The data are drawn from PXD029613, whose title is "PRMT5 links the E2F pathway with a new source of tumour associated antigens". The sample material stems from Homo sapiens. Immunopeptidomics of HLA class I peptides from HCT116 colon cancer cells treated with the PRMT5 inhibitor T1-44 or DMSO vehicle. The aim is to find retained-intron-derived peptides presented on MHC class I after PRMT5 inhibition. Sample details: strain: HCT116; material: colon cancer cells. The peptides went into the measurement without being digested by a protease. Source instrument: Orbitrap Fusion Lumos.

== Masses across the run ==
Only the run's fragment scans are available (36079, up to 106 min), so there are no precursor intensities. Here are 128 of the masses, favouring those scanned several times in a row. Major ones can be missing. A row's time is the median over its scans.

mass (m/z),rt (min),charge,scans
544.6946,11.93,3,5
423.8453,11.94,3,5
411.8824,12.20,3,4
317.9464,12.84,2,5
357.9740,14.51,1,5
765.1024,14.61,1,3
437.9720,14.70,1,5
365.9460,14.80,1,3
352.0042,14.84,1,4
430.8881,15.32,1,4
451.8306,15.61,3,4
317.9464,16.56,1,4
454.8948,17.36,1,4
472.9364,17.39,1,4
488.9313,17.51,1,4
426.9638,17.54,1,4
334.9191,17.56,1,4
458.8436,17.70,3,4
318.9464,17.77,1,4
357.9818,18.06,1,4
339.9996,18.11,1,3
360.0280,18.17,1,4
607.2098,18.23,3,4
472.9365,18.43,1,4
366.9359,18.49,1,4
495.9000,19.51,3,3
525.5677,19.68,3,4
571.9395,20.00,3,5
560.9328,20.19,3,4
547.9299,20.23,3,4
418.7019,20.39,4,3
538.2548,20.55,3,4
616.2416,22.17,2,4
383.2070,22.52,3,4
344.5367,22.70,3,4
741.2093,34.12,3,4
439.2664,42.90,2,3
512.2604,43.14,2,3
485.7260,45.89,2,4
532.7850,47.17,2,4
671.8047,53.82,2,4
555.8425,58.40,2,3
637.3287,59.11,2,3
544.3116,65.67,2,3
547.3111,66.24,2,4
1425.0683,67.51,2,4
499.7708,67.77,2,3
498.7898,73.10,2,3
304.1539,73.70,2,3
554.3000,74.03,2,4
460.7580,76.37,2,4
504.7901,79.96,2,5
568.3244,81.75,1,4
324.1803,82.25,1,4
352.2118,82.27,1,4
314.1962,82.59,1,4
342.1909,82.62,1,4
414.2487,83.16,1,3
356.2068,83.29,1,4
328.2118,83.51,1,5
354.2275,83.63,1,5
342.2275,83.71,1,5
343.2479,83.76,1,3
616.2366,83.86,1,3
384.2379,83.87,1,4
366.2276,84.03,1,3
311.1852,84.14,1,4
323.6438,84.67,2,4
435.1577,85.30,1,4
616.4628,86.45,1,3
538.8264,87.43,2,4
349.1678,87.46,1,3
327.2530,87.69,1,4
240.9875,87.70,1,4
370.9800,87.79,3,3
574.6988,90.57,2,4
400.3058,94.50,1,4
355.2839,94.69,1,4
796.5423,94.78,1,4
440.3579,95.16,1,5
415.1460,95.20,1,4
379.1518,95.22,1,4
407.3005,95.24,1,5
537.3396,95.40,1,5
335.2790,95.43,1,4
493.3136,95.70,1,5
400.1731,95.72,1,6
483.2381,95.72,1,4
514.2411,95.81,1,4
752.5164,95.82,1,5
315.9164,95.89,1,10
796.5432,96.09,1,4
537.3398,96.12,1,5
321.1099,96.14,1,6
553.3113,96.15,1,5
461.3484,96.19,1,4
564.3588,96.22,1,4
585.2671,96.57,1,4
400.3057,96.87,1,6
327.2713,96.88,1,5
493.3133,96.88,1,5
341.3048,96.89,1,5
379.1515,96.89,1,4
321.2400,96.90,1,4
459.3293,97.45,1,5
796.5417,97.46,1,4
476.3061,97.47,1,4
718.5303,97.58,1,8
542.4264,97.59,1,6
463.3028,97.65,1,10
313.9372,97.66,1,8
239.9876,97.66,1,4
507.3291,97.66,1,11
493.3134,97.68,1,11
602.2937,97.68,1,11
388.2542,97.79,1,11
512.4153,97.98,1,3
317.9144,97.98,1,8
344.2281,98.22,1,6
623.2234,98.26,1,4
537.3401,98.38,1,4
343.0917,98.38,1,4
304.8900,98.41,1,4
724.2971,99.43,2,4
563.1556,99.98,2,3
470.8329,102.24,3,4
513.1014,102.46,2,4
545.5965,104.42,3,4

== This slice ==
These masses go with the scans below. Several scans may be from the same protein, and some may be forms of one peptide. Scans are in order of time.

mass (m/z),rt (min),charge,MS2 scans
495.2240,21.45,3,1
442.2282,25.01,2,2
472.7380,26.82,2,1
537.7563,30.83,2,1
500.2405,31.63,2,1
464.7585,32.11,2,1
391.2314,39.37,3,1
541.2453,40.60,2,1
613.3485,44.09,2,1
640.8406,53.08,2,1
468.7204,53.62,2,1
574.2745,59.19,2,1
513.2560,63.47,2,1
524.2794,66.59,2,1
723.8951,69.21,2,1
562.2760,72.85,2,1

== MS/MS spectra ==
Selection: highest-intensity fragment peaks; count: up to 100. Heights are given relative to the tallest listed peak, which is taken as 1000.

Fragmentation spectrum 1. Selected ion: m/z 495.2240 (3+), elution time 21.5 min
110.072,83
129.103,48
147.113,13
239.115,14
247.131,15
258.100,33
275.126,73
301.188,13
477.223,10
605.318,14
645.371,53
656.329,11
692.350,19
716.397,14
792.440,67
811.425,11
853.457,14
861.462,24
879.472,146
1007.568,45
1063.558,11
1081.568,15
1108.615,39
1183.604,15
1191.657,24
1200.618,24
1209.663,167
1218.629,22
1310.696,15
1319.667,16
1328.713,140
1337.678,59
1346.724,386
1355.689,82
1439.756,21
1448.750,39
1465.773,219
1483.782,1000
Ion assignments: none made
Proposed peptides: no peptide assigned

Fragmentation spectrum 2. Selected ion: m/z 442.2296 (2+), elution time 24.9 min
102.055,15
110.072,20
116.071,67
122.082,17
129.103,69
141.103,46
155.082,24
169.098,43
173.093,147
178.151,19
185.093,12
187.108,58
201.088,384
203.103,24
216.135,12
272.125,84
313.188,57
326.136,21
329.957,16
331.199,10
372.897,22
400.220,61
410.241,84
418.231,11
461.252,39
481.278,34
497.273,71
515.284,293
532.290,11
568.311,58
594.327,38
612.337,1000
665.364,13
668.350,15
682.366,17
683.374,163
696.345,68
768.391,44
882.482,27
Ion assignments:
y1: 116.071
y2: 203.103
y3: 331.199
y4: 418.231
y5: 515.284
y6: 612.337
y7: 683.374
b2: 201.088
b3: 272.125
b8: 768.391
y2-H2O: 185.093
y3-H2O: 313.188
y4-H2O: 400.220
y5-H2O: 497.273
y6-H2O: 594.327
y7-H2O: 665.364
a2: 173.093
internal AP-CO: 141.103
internal AP: 169.098
internal SK: 216.135
internal PPSK: 410.241
Imm-E: 102.055
Proposed peptides: {"AEAPPSKSP": "confident"}
Source protein: RalBP1-associated Eps domain-containing protein 1 (REPS1, Q96D71)

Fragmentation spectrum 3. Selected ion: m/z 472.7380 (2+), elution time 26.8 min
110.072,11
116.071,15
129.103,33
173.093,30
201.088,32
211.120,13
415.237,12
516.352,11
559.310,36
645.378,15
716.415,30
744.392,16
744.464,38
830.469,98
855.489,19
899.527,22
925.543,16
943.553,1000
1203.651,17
Ion assignments:
y5: 559.310
y7: 744.392
b2: 201.088
a2: 173.093
Proposed peptides: {"AENAPSKEV": "fairly confident"}
Source protein: Neutral amino acid transporter B(0) (SLC1A5, Q15758)

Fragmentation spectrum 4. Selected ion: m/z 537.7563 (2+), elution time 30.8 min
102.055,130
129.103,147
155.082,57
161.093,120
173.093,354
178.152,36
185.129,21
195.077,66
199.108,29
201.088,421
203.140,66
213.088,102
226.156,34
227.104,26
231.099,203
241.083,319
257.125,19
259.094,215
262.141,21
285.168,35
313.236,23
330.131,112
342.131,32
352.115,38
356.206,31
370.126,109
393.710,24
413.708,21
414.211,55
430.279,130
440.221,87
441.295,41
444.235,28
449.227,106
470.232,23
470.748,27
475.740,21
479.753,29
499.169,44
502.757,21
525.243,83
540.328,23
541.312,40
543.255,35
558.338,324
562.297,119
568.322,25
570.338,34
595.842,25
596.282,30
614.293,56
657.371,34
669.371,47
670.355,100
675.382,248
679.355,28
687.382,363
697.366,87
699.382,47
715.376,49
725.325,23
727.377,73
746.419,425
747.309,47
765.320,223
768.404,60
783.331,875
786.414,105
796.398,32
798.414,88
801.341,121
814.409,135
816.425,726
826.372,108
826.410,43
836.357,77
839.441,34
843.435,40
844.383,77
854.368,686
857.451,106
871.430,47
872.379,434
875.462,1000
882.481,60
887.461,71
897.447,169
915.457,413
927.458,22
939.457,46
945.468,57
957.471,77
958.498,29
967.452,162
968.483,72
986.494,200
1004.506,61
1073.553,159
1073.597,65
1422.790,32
Ion assignments:
y2: 203.140
y4: 430.279
y5: 558.338
y6: 687.382
y7: 816.425
y8: 945.468
b2: 259.094
b6: 801.341
b7: 872.379
y2-H2O: 185.129
y5-NH3: 541.312
y6-H2O: 669.371
y6-NH3: 670.355
y7-H2O: 798.414
y8-H2O: 927.458
b2-H2O: 241.083
b3-H2O: 370.126
b4-H2O: 499.169
b6-H2O: 783.331
b7-H2O: 854.368
b8-H2O: 967.452
a1: 102.055
a2: 231.099
a7: 844.383
internal QR: 285.168
internal QRA: 356.206
internal EQR: 414.211
internal EEQR: 543.255
Proposed peptides: {"EEEEQRAIA": "confident"}
Source protein: Eukaryotic translation initiation factor 4 gamma 2 (EIF4G2, P78344)

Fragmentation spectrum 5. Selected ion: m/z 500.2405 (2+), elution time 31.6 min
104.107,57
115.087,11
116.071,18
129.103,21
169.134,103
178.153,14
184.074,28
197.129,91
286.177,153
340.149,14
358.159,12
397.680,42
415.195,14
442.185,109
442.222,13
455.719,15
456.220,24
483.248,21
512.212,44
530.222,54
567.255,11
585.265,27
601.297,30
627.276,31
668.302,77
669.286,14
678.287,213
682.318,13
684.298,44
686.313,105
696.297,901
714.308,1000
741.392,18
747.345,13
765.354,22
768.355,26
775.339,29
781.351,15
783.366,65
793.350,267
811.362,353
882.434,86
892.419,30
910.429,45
Ion assignments:
y3: 286.177
y7: 741.392
b3: 415.195
b4: 530.222
b5: 627.276
b6: 714.308
b7: 811.362
b8: 910.429
b8++: 455.719
b4-H2O: 512.212
b6-H2O: 696.297
b7-H2O: 793.350
b8-H2O: 892.419
a6: 686.313
a7: 783.366
a8: 882.434
internal PV-CO: 169.134
internal PV: 197.129
internal RDPS: 456.220
Proposed peptides: {"EERDPSPVA": "confident"}
Source protein: GPALPP motifs-containing protein 1 (GPALPP1, Q8IXQ4)

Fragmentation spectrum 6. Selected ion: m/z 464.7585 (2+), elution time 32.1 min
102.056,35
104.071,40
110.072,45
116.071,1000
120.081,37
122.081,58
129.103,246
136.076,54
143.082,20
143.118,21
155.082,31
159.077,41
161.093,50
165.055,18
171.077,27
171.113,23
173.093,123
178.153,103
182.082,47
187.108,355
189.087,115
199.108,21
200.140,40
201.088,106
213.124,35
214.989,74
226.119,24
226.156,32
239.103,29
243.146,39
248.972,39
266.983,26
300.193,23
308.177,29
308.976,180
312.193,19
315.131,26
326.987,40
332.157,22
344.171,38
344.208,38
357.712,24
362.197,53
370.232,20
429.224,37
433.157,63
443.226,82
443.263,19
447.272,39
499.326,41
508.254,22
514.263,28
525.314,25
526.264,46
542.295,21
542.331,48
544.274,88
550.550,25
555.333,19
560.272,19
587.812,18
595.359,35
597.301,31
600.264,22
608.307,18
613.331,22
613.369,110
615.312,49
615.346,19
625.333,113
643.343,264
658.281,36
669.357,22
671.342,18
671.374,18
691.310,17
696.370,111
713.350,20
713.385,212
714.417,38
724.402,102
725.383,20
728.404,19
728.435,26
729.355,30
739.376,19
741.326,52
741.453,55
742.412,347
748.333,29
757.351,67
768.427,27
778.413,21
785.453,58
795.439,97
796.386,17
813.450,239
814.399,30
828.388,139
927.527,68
Ion assignments:
y1: 116.071
y2: 187.108
y7: 728.435
b2: 201.088
b3: 315.131
b4: 443.226
b5: 544.274
b6: 643.343
b7: 742.412
b8: 813.450
b5-H2O: 526.264
b6-H2O: 625.333
b7-H2O: 724.402
b7-NH3: 725.383
b8-H2O: 795.439
a2: 173.093
a6: 615.346
a7: 714.417
a8: 785.453
internal VA-CO: 143.118
internal VA: 171.113
internal NK: 243.146
internal TVV: 300.193
internal NKTV: 443.263
Imm-E: 102.056
Proposed peptides: {"AENKTVVAP": "confident"}
Source protein: Procollagen galactosyltransferase 1 (COLGALT1, Q8NBJ5)

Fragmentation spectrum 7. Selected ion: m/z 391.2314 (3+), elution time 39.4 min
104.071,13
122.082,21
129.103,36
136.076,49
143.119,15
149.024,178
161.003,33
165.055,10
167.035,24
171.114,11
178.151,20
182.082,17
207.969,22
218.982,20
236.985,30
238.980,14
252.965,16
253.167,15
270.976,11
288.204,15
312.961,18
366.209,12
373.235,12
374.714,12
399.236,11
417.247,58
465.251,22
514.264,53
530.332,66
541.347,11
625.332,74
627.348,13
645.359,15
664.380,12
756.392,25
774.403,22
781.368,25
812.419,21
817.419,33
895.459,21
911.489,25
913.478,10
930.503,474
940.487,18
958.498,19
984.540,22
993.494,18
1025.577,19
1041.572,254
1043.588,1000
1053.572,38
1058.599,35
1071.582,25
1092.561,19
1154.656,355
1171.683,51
Ion assignments:
y2: 288.204
y3: 417.247
y4: 530.332
y5: 645.359
y6: 774.403
y7: 930.503
y8: 1043.588
y3-H2O: 399.236
y5-H2O: 627.348
y6-H2O: 756.392
y7-NH3: 913.478
y8-H2O: 1025.577
b5-NH3: 625.332
precursor: 1171.683
internal LRED: 514.264
Proposed peptides: {"KLREDLERL": "confident"}
Source protein: Small ribosomal subunit protein uS13 (RPS18, P62269)

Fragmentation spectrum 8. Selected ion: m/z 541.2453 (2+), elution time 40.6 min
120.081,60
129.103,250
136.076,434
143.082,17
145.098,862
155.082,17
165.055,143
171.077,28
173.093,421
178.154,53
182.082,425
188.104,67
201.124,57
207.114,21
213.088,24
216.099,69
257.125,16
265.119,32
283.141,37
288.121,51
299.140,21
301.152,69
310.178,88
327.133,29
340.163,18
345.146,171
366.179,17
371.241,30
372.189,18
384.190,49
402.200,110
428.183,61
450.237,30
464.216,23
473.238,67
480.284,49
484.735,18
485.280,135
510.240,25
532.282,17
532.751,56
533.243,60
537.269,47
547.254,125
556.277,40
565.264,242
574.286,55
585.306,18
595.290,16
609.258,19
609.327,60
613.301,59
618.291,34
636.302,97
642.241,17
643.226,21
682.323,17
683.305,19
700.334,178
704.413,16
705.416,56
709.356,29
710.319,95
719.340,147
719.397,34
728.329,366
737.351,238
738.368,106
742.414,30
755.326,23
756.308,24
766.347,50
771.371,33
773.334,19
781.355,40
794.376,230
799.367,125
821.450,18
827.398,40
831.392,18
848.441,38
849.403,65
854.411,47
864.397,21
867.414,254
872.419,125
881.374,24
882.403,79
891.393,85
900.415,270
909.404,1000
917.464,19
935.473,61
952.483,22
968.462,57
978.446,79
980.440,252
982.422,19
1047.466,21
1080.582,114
Ion assignments:
y1: 182.082
y4: 609.258
y6: 794.376
y7: 909.404
y8: 980.440
b2: 173.093
b3: 288.121
b4: 345.146
b5: 473.238
b6: 574.286
b7: 737.351
b8: 900.415
y7-H2O: 891.393
b2-H2O: 155.082
b4-H2O: 327.133
b6-H2O: 556.277
b7-H2O: 719.340
b8-H2O: 882.403
a2: 145.098
a7: 709.356
a8: 872.419
internal TY: 265.119
internal DGK: 301.152
internal ADGK: 372.189
internal DGKT: 402.200
internal TYY: 428.183
internal GKTY: 450.237
Imm-Y: 136.076
Proposed peptides: {"TADGKTYYY": "confident"}
Source protein: Transcription elongation regulator 1 (TCERG1, O14776)
Likely also present: NTEEEGLKY, 2+, precursor 541.75. Ions: b2 216.099, y2 310.178, y4 480.284, y5 609.327, y6 738.368, b7 773.334, y7 867.414, y8 968.462

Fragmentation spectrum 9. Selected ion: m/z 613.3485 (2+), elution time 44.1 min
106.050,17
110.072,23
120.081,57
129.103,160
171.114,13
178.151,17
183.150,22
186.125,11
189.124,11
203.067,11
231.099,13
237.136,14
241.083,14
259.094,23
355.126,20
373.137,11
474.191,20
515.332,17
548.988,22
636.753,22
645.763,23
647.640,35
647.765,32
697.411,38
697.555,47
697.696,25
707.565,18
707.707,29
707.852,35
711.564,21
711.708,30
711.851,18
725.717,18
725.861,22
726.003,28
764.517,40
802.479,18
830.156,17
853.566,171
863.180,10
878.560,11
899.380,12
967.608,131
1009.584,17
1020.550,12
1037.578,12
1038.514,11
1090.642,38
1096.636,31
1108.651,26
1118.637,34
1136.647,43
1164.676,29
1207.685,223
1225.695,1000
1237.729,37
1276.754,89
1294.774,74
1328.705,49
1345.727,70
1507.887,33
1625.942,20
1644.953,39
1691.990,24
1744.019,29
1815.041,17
Ion assignments:
y2: 189.124
y5: 515.332
y8: 853.566
y9: 967.608
b2: 259.094
b3: 373.137
b9: 1037.578
b10: 1136.647
y2-H2O: 171.114
b2-H2O: 241.083
b3-H2O: 355.126
b9-NH3: 1020.550
b10-H2O: 1118.637
a2: 231.099
a9: 1009.584
a10: 1108.651
precursor: 1225.695
Proposed peptides: {"EENPLKRGLVA": "confident"}
Source protein: RNA-binding protein 5 (RBM5, P52756)

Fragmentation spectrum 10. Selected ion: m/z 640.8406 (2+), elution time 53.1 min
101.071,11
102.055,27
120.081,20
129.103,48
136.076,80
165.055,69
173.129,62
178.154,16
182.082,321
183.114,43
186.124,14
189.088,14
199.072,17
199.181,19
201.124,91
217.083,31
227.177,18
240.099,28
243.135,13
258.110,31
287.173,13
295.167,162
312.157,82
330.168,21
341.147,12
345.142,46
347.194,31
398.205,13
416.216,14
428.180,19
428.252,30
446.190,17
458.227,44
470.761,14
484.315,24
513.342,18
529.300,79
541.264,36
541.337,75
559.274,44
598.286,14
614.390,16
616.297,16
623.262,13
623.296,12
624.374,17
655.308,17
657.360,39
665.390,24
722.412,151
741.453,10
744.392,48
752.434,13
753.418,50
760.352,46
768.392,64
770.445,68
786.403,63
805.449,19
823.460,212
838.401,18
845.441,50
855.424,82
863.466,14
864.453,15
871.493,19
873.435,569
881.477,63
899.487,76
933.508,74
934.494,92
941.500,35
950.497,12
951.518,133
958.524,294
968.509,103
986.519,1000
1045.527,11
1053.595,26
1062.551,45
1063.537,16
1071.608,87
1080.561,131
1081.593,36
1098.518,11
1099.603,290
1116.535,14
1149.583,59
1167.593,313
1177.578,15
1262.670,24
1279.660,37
Ion assignments:
y1: 182.082
y2: 295.167
y5: 665.390
y6: 722.412
y7: 823.460
y8: 951.518
y9: 1080.561
y10: 1167.593
b2: 201.124
b3: 330.168
b4: 458.227
b5: 559.274
b6: 616.297
b7: 744.392
b8: 873.435
b9: 986.519
b10: 1099.603
y7-H2O: 805.449
y8-H2O: 933.508
y8-NH3: 934.494
y9-H2O: 1062.551
y9-NH3: 1063.537
y10-H2O: 1149.583
b2-H2O: 183.114
b3-H2O: 312.157
b5-H2O: 541.264
b6-H2O: 598.286
b8-H2O: 855.424
b9-H2O: 968.509
b10-H2O: 1081.593
a2: 173.129
a8: 845.441
a9: 958.524
a10: 1071.608
internal GK: 186.124
internal SE-CO: 189.088
internal SE-H2O: 199.072
internal LL-CO: 199.181
internal SE: 217.083
internal LL: 227.177
internal EQ-H2O: 240.099
internal EL: 243.135
internal EQ: 258.110
internal TGK: 287.173
internal SEQ: 345.142
internal TGKE: 416.216
internal GKEL: 428.252
internal SEQT: 446.190
internal KELL: 484.315
Imm-Q: 101.071
Imm-E: 102.055
Imm-Y: 136.076
Proposed peptides: {"ISEQTGKELLY": "confident"}
Source protein: ATP-citrate synthase (ACLY, P53396)

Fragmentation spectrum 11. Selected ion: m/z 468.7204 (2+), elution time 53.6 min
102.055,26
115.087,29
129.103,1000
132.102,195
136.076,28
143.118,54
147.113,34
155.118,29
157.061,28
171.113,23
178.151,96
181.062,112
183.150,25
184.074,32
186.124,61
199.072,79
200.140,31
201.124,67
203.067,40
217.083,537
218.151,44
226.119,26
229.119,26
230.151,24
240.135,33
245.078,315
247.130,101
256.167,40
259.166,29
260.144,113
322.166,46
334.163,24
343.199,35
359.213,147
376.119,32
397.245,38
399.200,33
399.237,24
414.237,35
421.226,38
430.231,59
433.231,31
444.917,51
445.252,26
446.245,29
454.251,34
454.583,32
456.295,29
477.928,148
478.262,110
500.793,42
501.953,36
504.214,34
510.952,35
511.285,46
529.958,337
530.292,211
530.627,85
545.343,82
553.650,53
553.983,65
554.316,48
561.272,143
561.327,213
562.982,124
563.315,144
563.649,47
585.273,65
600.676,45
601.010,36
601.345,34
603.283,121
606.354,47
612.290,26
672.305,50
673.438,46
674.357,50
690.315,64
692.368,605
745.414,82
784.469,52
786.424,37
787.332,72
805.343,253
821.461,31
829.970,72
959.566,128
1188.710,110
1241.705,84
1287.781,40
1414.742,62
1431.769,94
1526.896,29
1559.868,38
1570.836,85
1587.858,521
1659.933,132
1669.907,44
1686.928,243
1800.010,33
Ion assignments:
y1: 132.102
y2: 247.130
y3: 334.163
y4: 433.231
y5: 561.327
y6: 692.368
b2: 245.078
b3: 376.119
b4: 504.214
b5: 603.283
b6: 690.315
b7: 805.343
y2-H2O: 229.119
y6-H2O: 674.357
b5-H2O: 585.273
b6-H2O: 672.305
b7-H2O: 787.332
a2: 217.083
internal MKV: 359.213
internal KVSD: 430.231
internal MKVS: 446.245
Imm-E: 102.055
Proposed peptides: {"DEMKVSDL": "confident"}
Source protein: Laminin subunit gamma-1 (LAMC1, P11047)

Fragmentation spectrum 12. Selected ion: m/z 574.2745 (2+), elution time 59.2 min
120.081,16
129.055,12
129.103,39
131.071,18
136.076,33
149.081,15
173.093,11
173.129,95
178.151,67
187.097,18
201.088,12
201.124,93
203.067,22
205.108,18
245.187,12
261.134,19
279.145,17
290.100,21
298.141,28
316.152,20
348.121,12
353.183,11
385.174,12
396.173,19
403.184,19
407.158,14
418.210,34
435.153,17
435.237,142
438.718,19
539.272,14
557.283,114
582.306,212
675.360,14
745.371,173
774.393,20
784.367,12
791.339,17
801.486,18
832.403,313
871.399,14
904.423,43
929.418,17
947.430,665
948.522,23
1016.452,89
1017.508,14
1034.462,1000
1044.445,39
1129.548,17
Ion assignments:
y3: 435.237
y4: 582.306
y5: 745.371
y6: 832.403
y7: 947.430
y8: 1034.462
b2: 201.124
b3: 316.152
b4: 403.184
y3-NH3: 418.210
y7-H2O: 929.418
y8-H2O: 1016.452
b3-H2O: 298.141
b4-H2O: 385.174
a2: 173.129
internal SD: 203.067
internal SDS: 290.100
Imm-F: 120.081
Imm-Y: 136.076
Proposed peptides: {"ISDSYFPRY": "confident"}
Source protein: Laminin subunit gamma-1 (LAMC1, P11047)
Likely also present: AEM[Oxidation]DARTILL, 2+, precursor 574.80. Ions: b2 201.088, y2 245.187, b3 348.121, b7 791.339, y7 801.486, b8 904.423, y8 948.522, b9 1017.508

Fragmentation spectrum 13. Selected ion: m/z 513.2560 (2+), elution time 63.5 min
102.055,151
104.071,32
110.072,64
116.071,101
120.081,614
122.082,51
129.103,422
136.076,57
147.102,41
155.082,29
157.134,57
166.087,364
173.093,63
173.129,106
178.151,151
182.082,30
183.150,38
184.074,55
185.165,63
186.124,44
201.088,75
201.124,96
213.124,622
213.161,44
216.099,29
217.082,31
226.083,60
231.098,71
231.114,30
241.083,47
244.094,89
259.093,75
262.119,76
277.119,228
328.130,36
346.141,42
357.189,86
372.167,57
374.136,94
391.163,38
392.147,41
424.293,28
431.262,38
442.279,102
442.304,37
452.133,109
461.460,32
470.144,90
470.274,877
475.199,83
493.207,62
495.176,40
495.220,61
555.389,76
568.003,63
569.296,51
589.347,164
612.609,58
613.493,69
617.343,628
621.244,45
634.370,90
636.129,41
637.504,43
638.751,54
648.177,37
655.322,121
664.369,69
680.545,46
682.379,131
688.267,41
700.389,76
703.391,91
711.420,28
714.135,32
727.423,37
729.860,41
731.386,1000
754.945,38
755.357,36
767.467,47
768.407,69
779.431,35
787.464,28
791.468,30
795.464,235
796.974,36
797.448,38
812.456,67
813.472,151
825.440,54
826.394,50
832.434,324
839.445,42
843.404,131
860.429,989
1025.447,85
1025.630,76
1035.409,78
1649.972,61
Ion assignments:
y1: 166.087
b3: 357.189
b4: 470.274
b5: 617.343
b6: 731.386
b7: 860.429
y2-H2O: 277.119
y3-H2O: 391.163
y3-NH3: 392.147
b7-NH3: 843.404
a4: 442.279
a5: 589.347
a6: 703.391
a7: 832.434
internal EA-CO: 173.093
internal EA: 201.088
internal NE-CO: 216.099
internal NE-H2O: 226.083
internal NE: 244.094
internal FN: 262.119
Imm-E: 102.055
Imm-F: 120.081
Proposed peptides: {"REALFNEF": "confident"}
Source protein: Transcription elongation regulator 1 (TCERG1, O14776)

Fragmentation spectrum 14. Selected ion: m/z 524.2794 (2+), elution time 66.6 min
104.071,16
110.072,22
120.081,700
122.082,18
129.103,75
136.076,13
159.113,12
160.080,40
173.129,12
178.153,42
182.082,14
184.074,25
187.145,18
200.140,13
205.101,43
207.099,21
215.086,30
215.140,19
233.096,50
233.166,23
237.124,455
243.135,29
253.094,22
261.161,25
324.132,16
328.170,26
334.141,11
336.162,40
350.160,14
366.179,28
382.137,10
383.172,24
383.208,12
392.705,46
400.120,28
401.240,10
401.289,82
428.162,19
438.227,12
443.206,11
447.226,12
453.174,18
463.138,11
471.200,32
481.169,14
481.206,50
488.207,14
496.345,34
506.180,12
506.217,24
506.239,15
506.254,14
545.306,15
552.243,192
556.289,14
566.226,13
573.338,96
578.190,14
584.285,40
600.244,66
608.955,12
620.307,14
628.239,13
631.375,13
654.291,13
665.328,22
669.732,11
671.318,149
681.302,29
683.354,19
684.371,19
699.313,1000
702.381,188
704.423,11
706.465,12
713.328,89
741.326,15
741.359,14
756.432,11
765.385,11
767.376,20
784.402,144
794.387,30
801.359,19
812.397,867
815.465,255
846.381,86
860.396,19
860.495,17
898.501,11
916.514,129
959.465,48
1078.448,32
Ion assignments:
y3: 401.289
y5: 573.338
y6: 702.381
y7: 815.465
y8: 916.514
b2: 233.096
y6-H2O: 684.371
y8-H2O: 898.501
b2-H2O: 215.086
b3-H2O: 328.170
a2: 205.101
Proposed peptides: {"MTLEGDIRL": "confident"}
Source protein: Serine/threonine-protein kinase 10 (STK10, O94804)

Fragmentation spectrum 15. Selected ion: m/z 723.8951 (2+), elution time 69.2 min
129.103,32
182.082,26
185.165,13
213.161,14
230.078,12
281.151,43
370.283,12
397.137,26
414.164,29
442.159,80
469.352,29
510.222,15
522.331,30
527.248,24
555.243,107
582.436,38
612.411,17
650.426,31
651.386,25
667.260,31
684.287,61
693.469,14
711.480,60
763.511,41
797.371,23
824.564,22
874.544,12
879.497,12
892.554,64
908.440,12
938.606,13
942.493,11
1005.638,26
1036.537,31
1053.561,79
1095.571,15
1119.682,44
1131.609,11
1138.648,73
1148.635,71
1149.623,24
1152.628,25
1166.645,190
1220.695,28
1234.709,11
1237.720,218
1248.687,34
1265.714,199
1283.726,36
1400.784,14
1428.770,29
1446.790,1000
Ion assignments:
y1: 182.082
y2: 281.151
y4: 522.331
y5: 650.426
y6: 763.511
y7: 892.554
y8: 1005.638
y9: 1119.682
y10: 1234.709
b4: 442.159
b5: 555.243
b6: 684.287
b7: 797.371
b9: 1053.561
b10: 1166.645
b11: 1265.714
y7-H2O: 874.544
b6-NH3: 667.260
b8-NH3: 908.440
b9-NH3: 1036.537
b10-H2O: 1148.635
b10-NH3: 1149.623
b11-NH3: 1248.687
a4: 414.164
a5: 527.248
a10: 1138.648
a11: 1237.720
precursor: 1446.790
internal LV-CO: 185.165
internal LV: 213.161
internal DN: 230.078
internal LKK: 370.283
internal KKLV: 469.352
Proposed peptides: {"[Gln->pyro-Glu]-QTDNLELKKLVY": "confident"}
Source protein: AP-2 complex subunit beta (AP2B1, P63010) (or a close relative)

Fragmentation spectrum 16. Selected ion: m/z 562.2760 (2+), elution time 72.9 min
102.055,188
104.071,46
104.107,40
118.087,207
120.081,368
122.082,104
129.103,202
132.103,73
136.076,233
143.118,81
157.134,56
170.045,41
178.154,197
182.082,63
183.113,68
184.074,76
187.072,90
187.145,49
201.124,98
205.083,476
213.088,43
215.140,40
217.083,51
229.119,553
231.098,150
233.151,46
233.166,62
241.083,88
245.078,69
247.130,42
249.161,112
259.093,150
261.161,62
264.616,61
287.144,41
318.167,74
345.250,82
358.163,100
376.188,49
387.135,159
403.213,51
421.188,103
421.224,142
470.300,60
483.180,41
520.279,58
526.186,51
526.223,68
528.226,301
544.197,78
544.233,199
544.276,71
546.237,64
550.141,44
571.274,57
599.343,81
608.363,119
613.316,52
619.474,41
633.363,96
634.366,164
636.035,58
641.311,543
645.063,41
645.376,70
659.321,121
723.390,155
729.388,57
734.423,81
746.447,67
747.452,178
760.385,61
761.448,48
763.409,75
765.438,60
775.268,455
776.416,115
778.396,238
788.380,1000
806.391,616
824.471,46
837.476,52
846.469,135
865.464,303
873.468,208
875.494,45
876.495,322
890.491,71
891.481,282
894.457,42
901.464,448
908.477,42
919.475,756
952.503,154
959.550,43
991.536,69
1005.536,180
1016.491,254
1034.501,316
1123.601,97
Ion assignments:
y2: 205.083
y3: 318.167
y6: 734.423
y7: 865.464
b2: 259.093
b4: 546.237
b5: 659.321
b6: 806.391
b7: 919.475
b8: 1034.501
y2-H2O: 187.072
b2-H2O: 241.083
b4-H2O: 528.226
b4-H2O++: 264.616
b5-H2O: 641.311
b6-H2O: 788.380
b7-H2O: 901.464
b8-H2O: 1016.491
a1: 102.055
a2: 231.098
a6: 778.396
a7: 891.481
internal LD-CO: 201.124
internal LD: 229.119
internal LF-CO: 233.166
internal LF: 261.161
internal FLD: 376.188
Imm-F: 120.081
Proposed peptides: {"EEMRLFLDA": "confident"}
Source protein: Ubiquitin carboxyl-terminal hydrolase 37 (USP37, Q86T82)

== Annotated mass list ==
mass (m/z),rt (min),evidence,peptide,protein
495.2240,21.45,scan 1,unlabelled,-
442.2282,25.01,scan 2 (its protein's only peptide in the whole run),AEAPPSKSP,REPS1 (rests on one peptide)
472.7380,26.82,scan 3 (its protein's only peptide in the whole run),AENAPSKEV,SLC1A5 (rests on one peptide)
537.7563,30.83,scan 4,EEEEQRAIA,EIF4G2
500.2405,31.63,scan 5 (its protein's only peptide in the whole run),EERDPSPVA,GPALPP1 (rests on one peptide)
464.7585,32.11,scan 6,AENKTVVAP,COLGALT1
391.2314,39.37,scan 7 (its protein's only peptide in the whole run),KLREDLERL,RPS18 (rests on one peptide)
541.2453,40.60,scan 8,TADGKTYYY,TCERG1
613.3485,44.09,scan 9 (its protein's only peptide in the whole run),EENPLKRGLVA,RBM5 (rests on one peptide)
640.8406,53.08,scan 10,ISEQTGKELLY,ACLY
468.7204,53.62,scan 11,DEMKVSDL,LAMC1
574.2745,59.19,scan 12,ISDSYFPRY,LAMC1
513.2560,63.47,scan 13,REALFNEF,TCERG1
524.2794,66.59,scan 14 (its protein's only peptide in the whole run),MTLEGDIRL,STK10 (rests on one peptide)
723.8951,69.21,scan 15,[Gln->pyro-Glu]-QTDNLELKKLVY,AP2B1 (or a close relative)
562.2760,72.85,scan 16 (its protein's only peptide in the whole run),EEMRLFLDA,USP37 (rests on one peptide)

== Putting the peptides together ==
- Scans 8 and 13: 2 peptides of Transcription elongation regulator 1 (TCERG1, O14776). These scans cover residues 440-448 and 769-776 of its 1098 residues.
- Scans 11 and 12: 2 peptides of Laminin subunit gamma-1 (LAMC1, P11047). These scans cover residues 550-558 and 1547-1554 of its 1609 residues.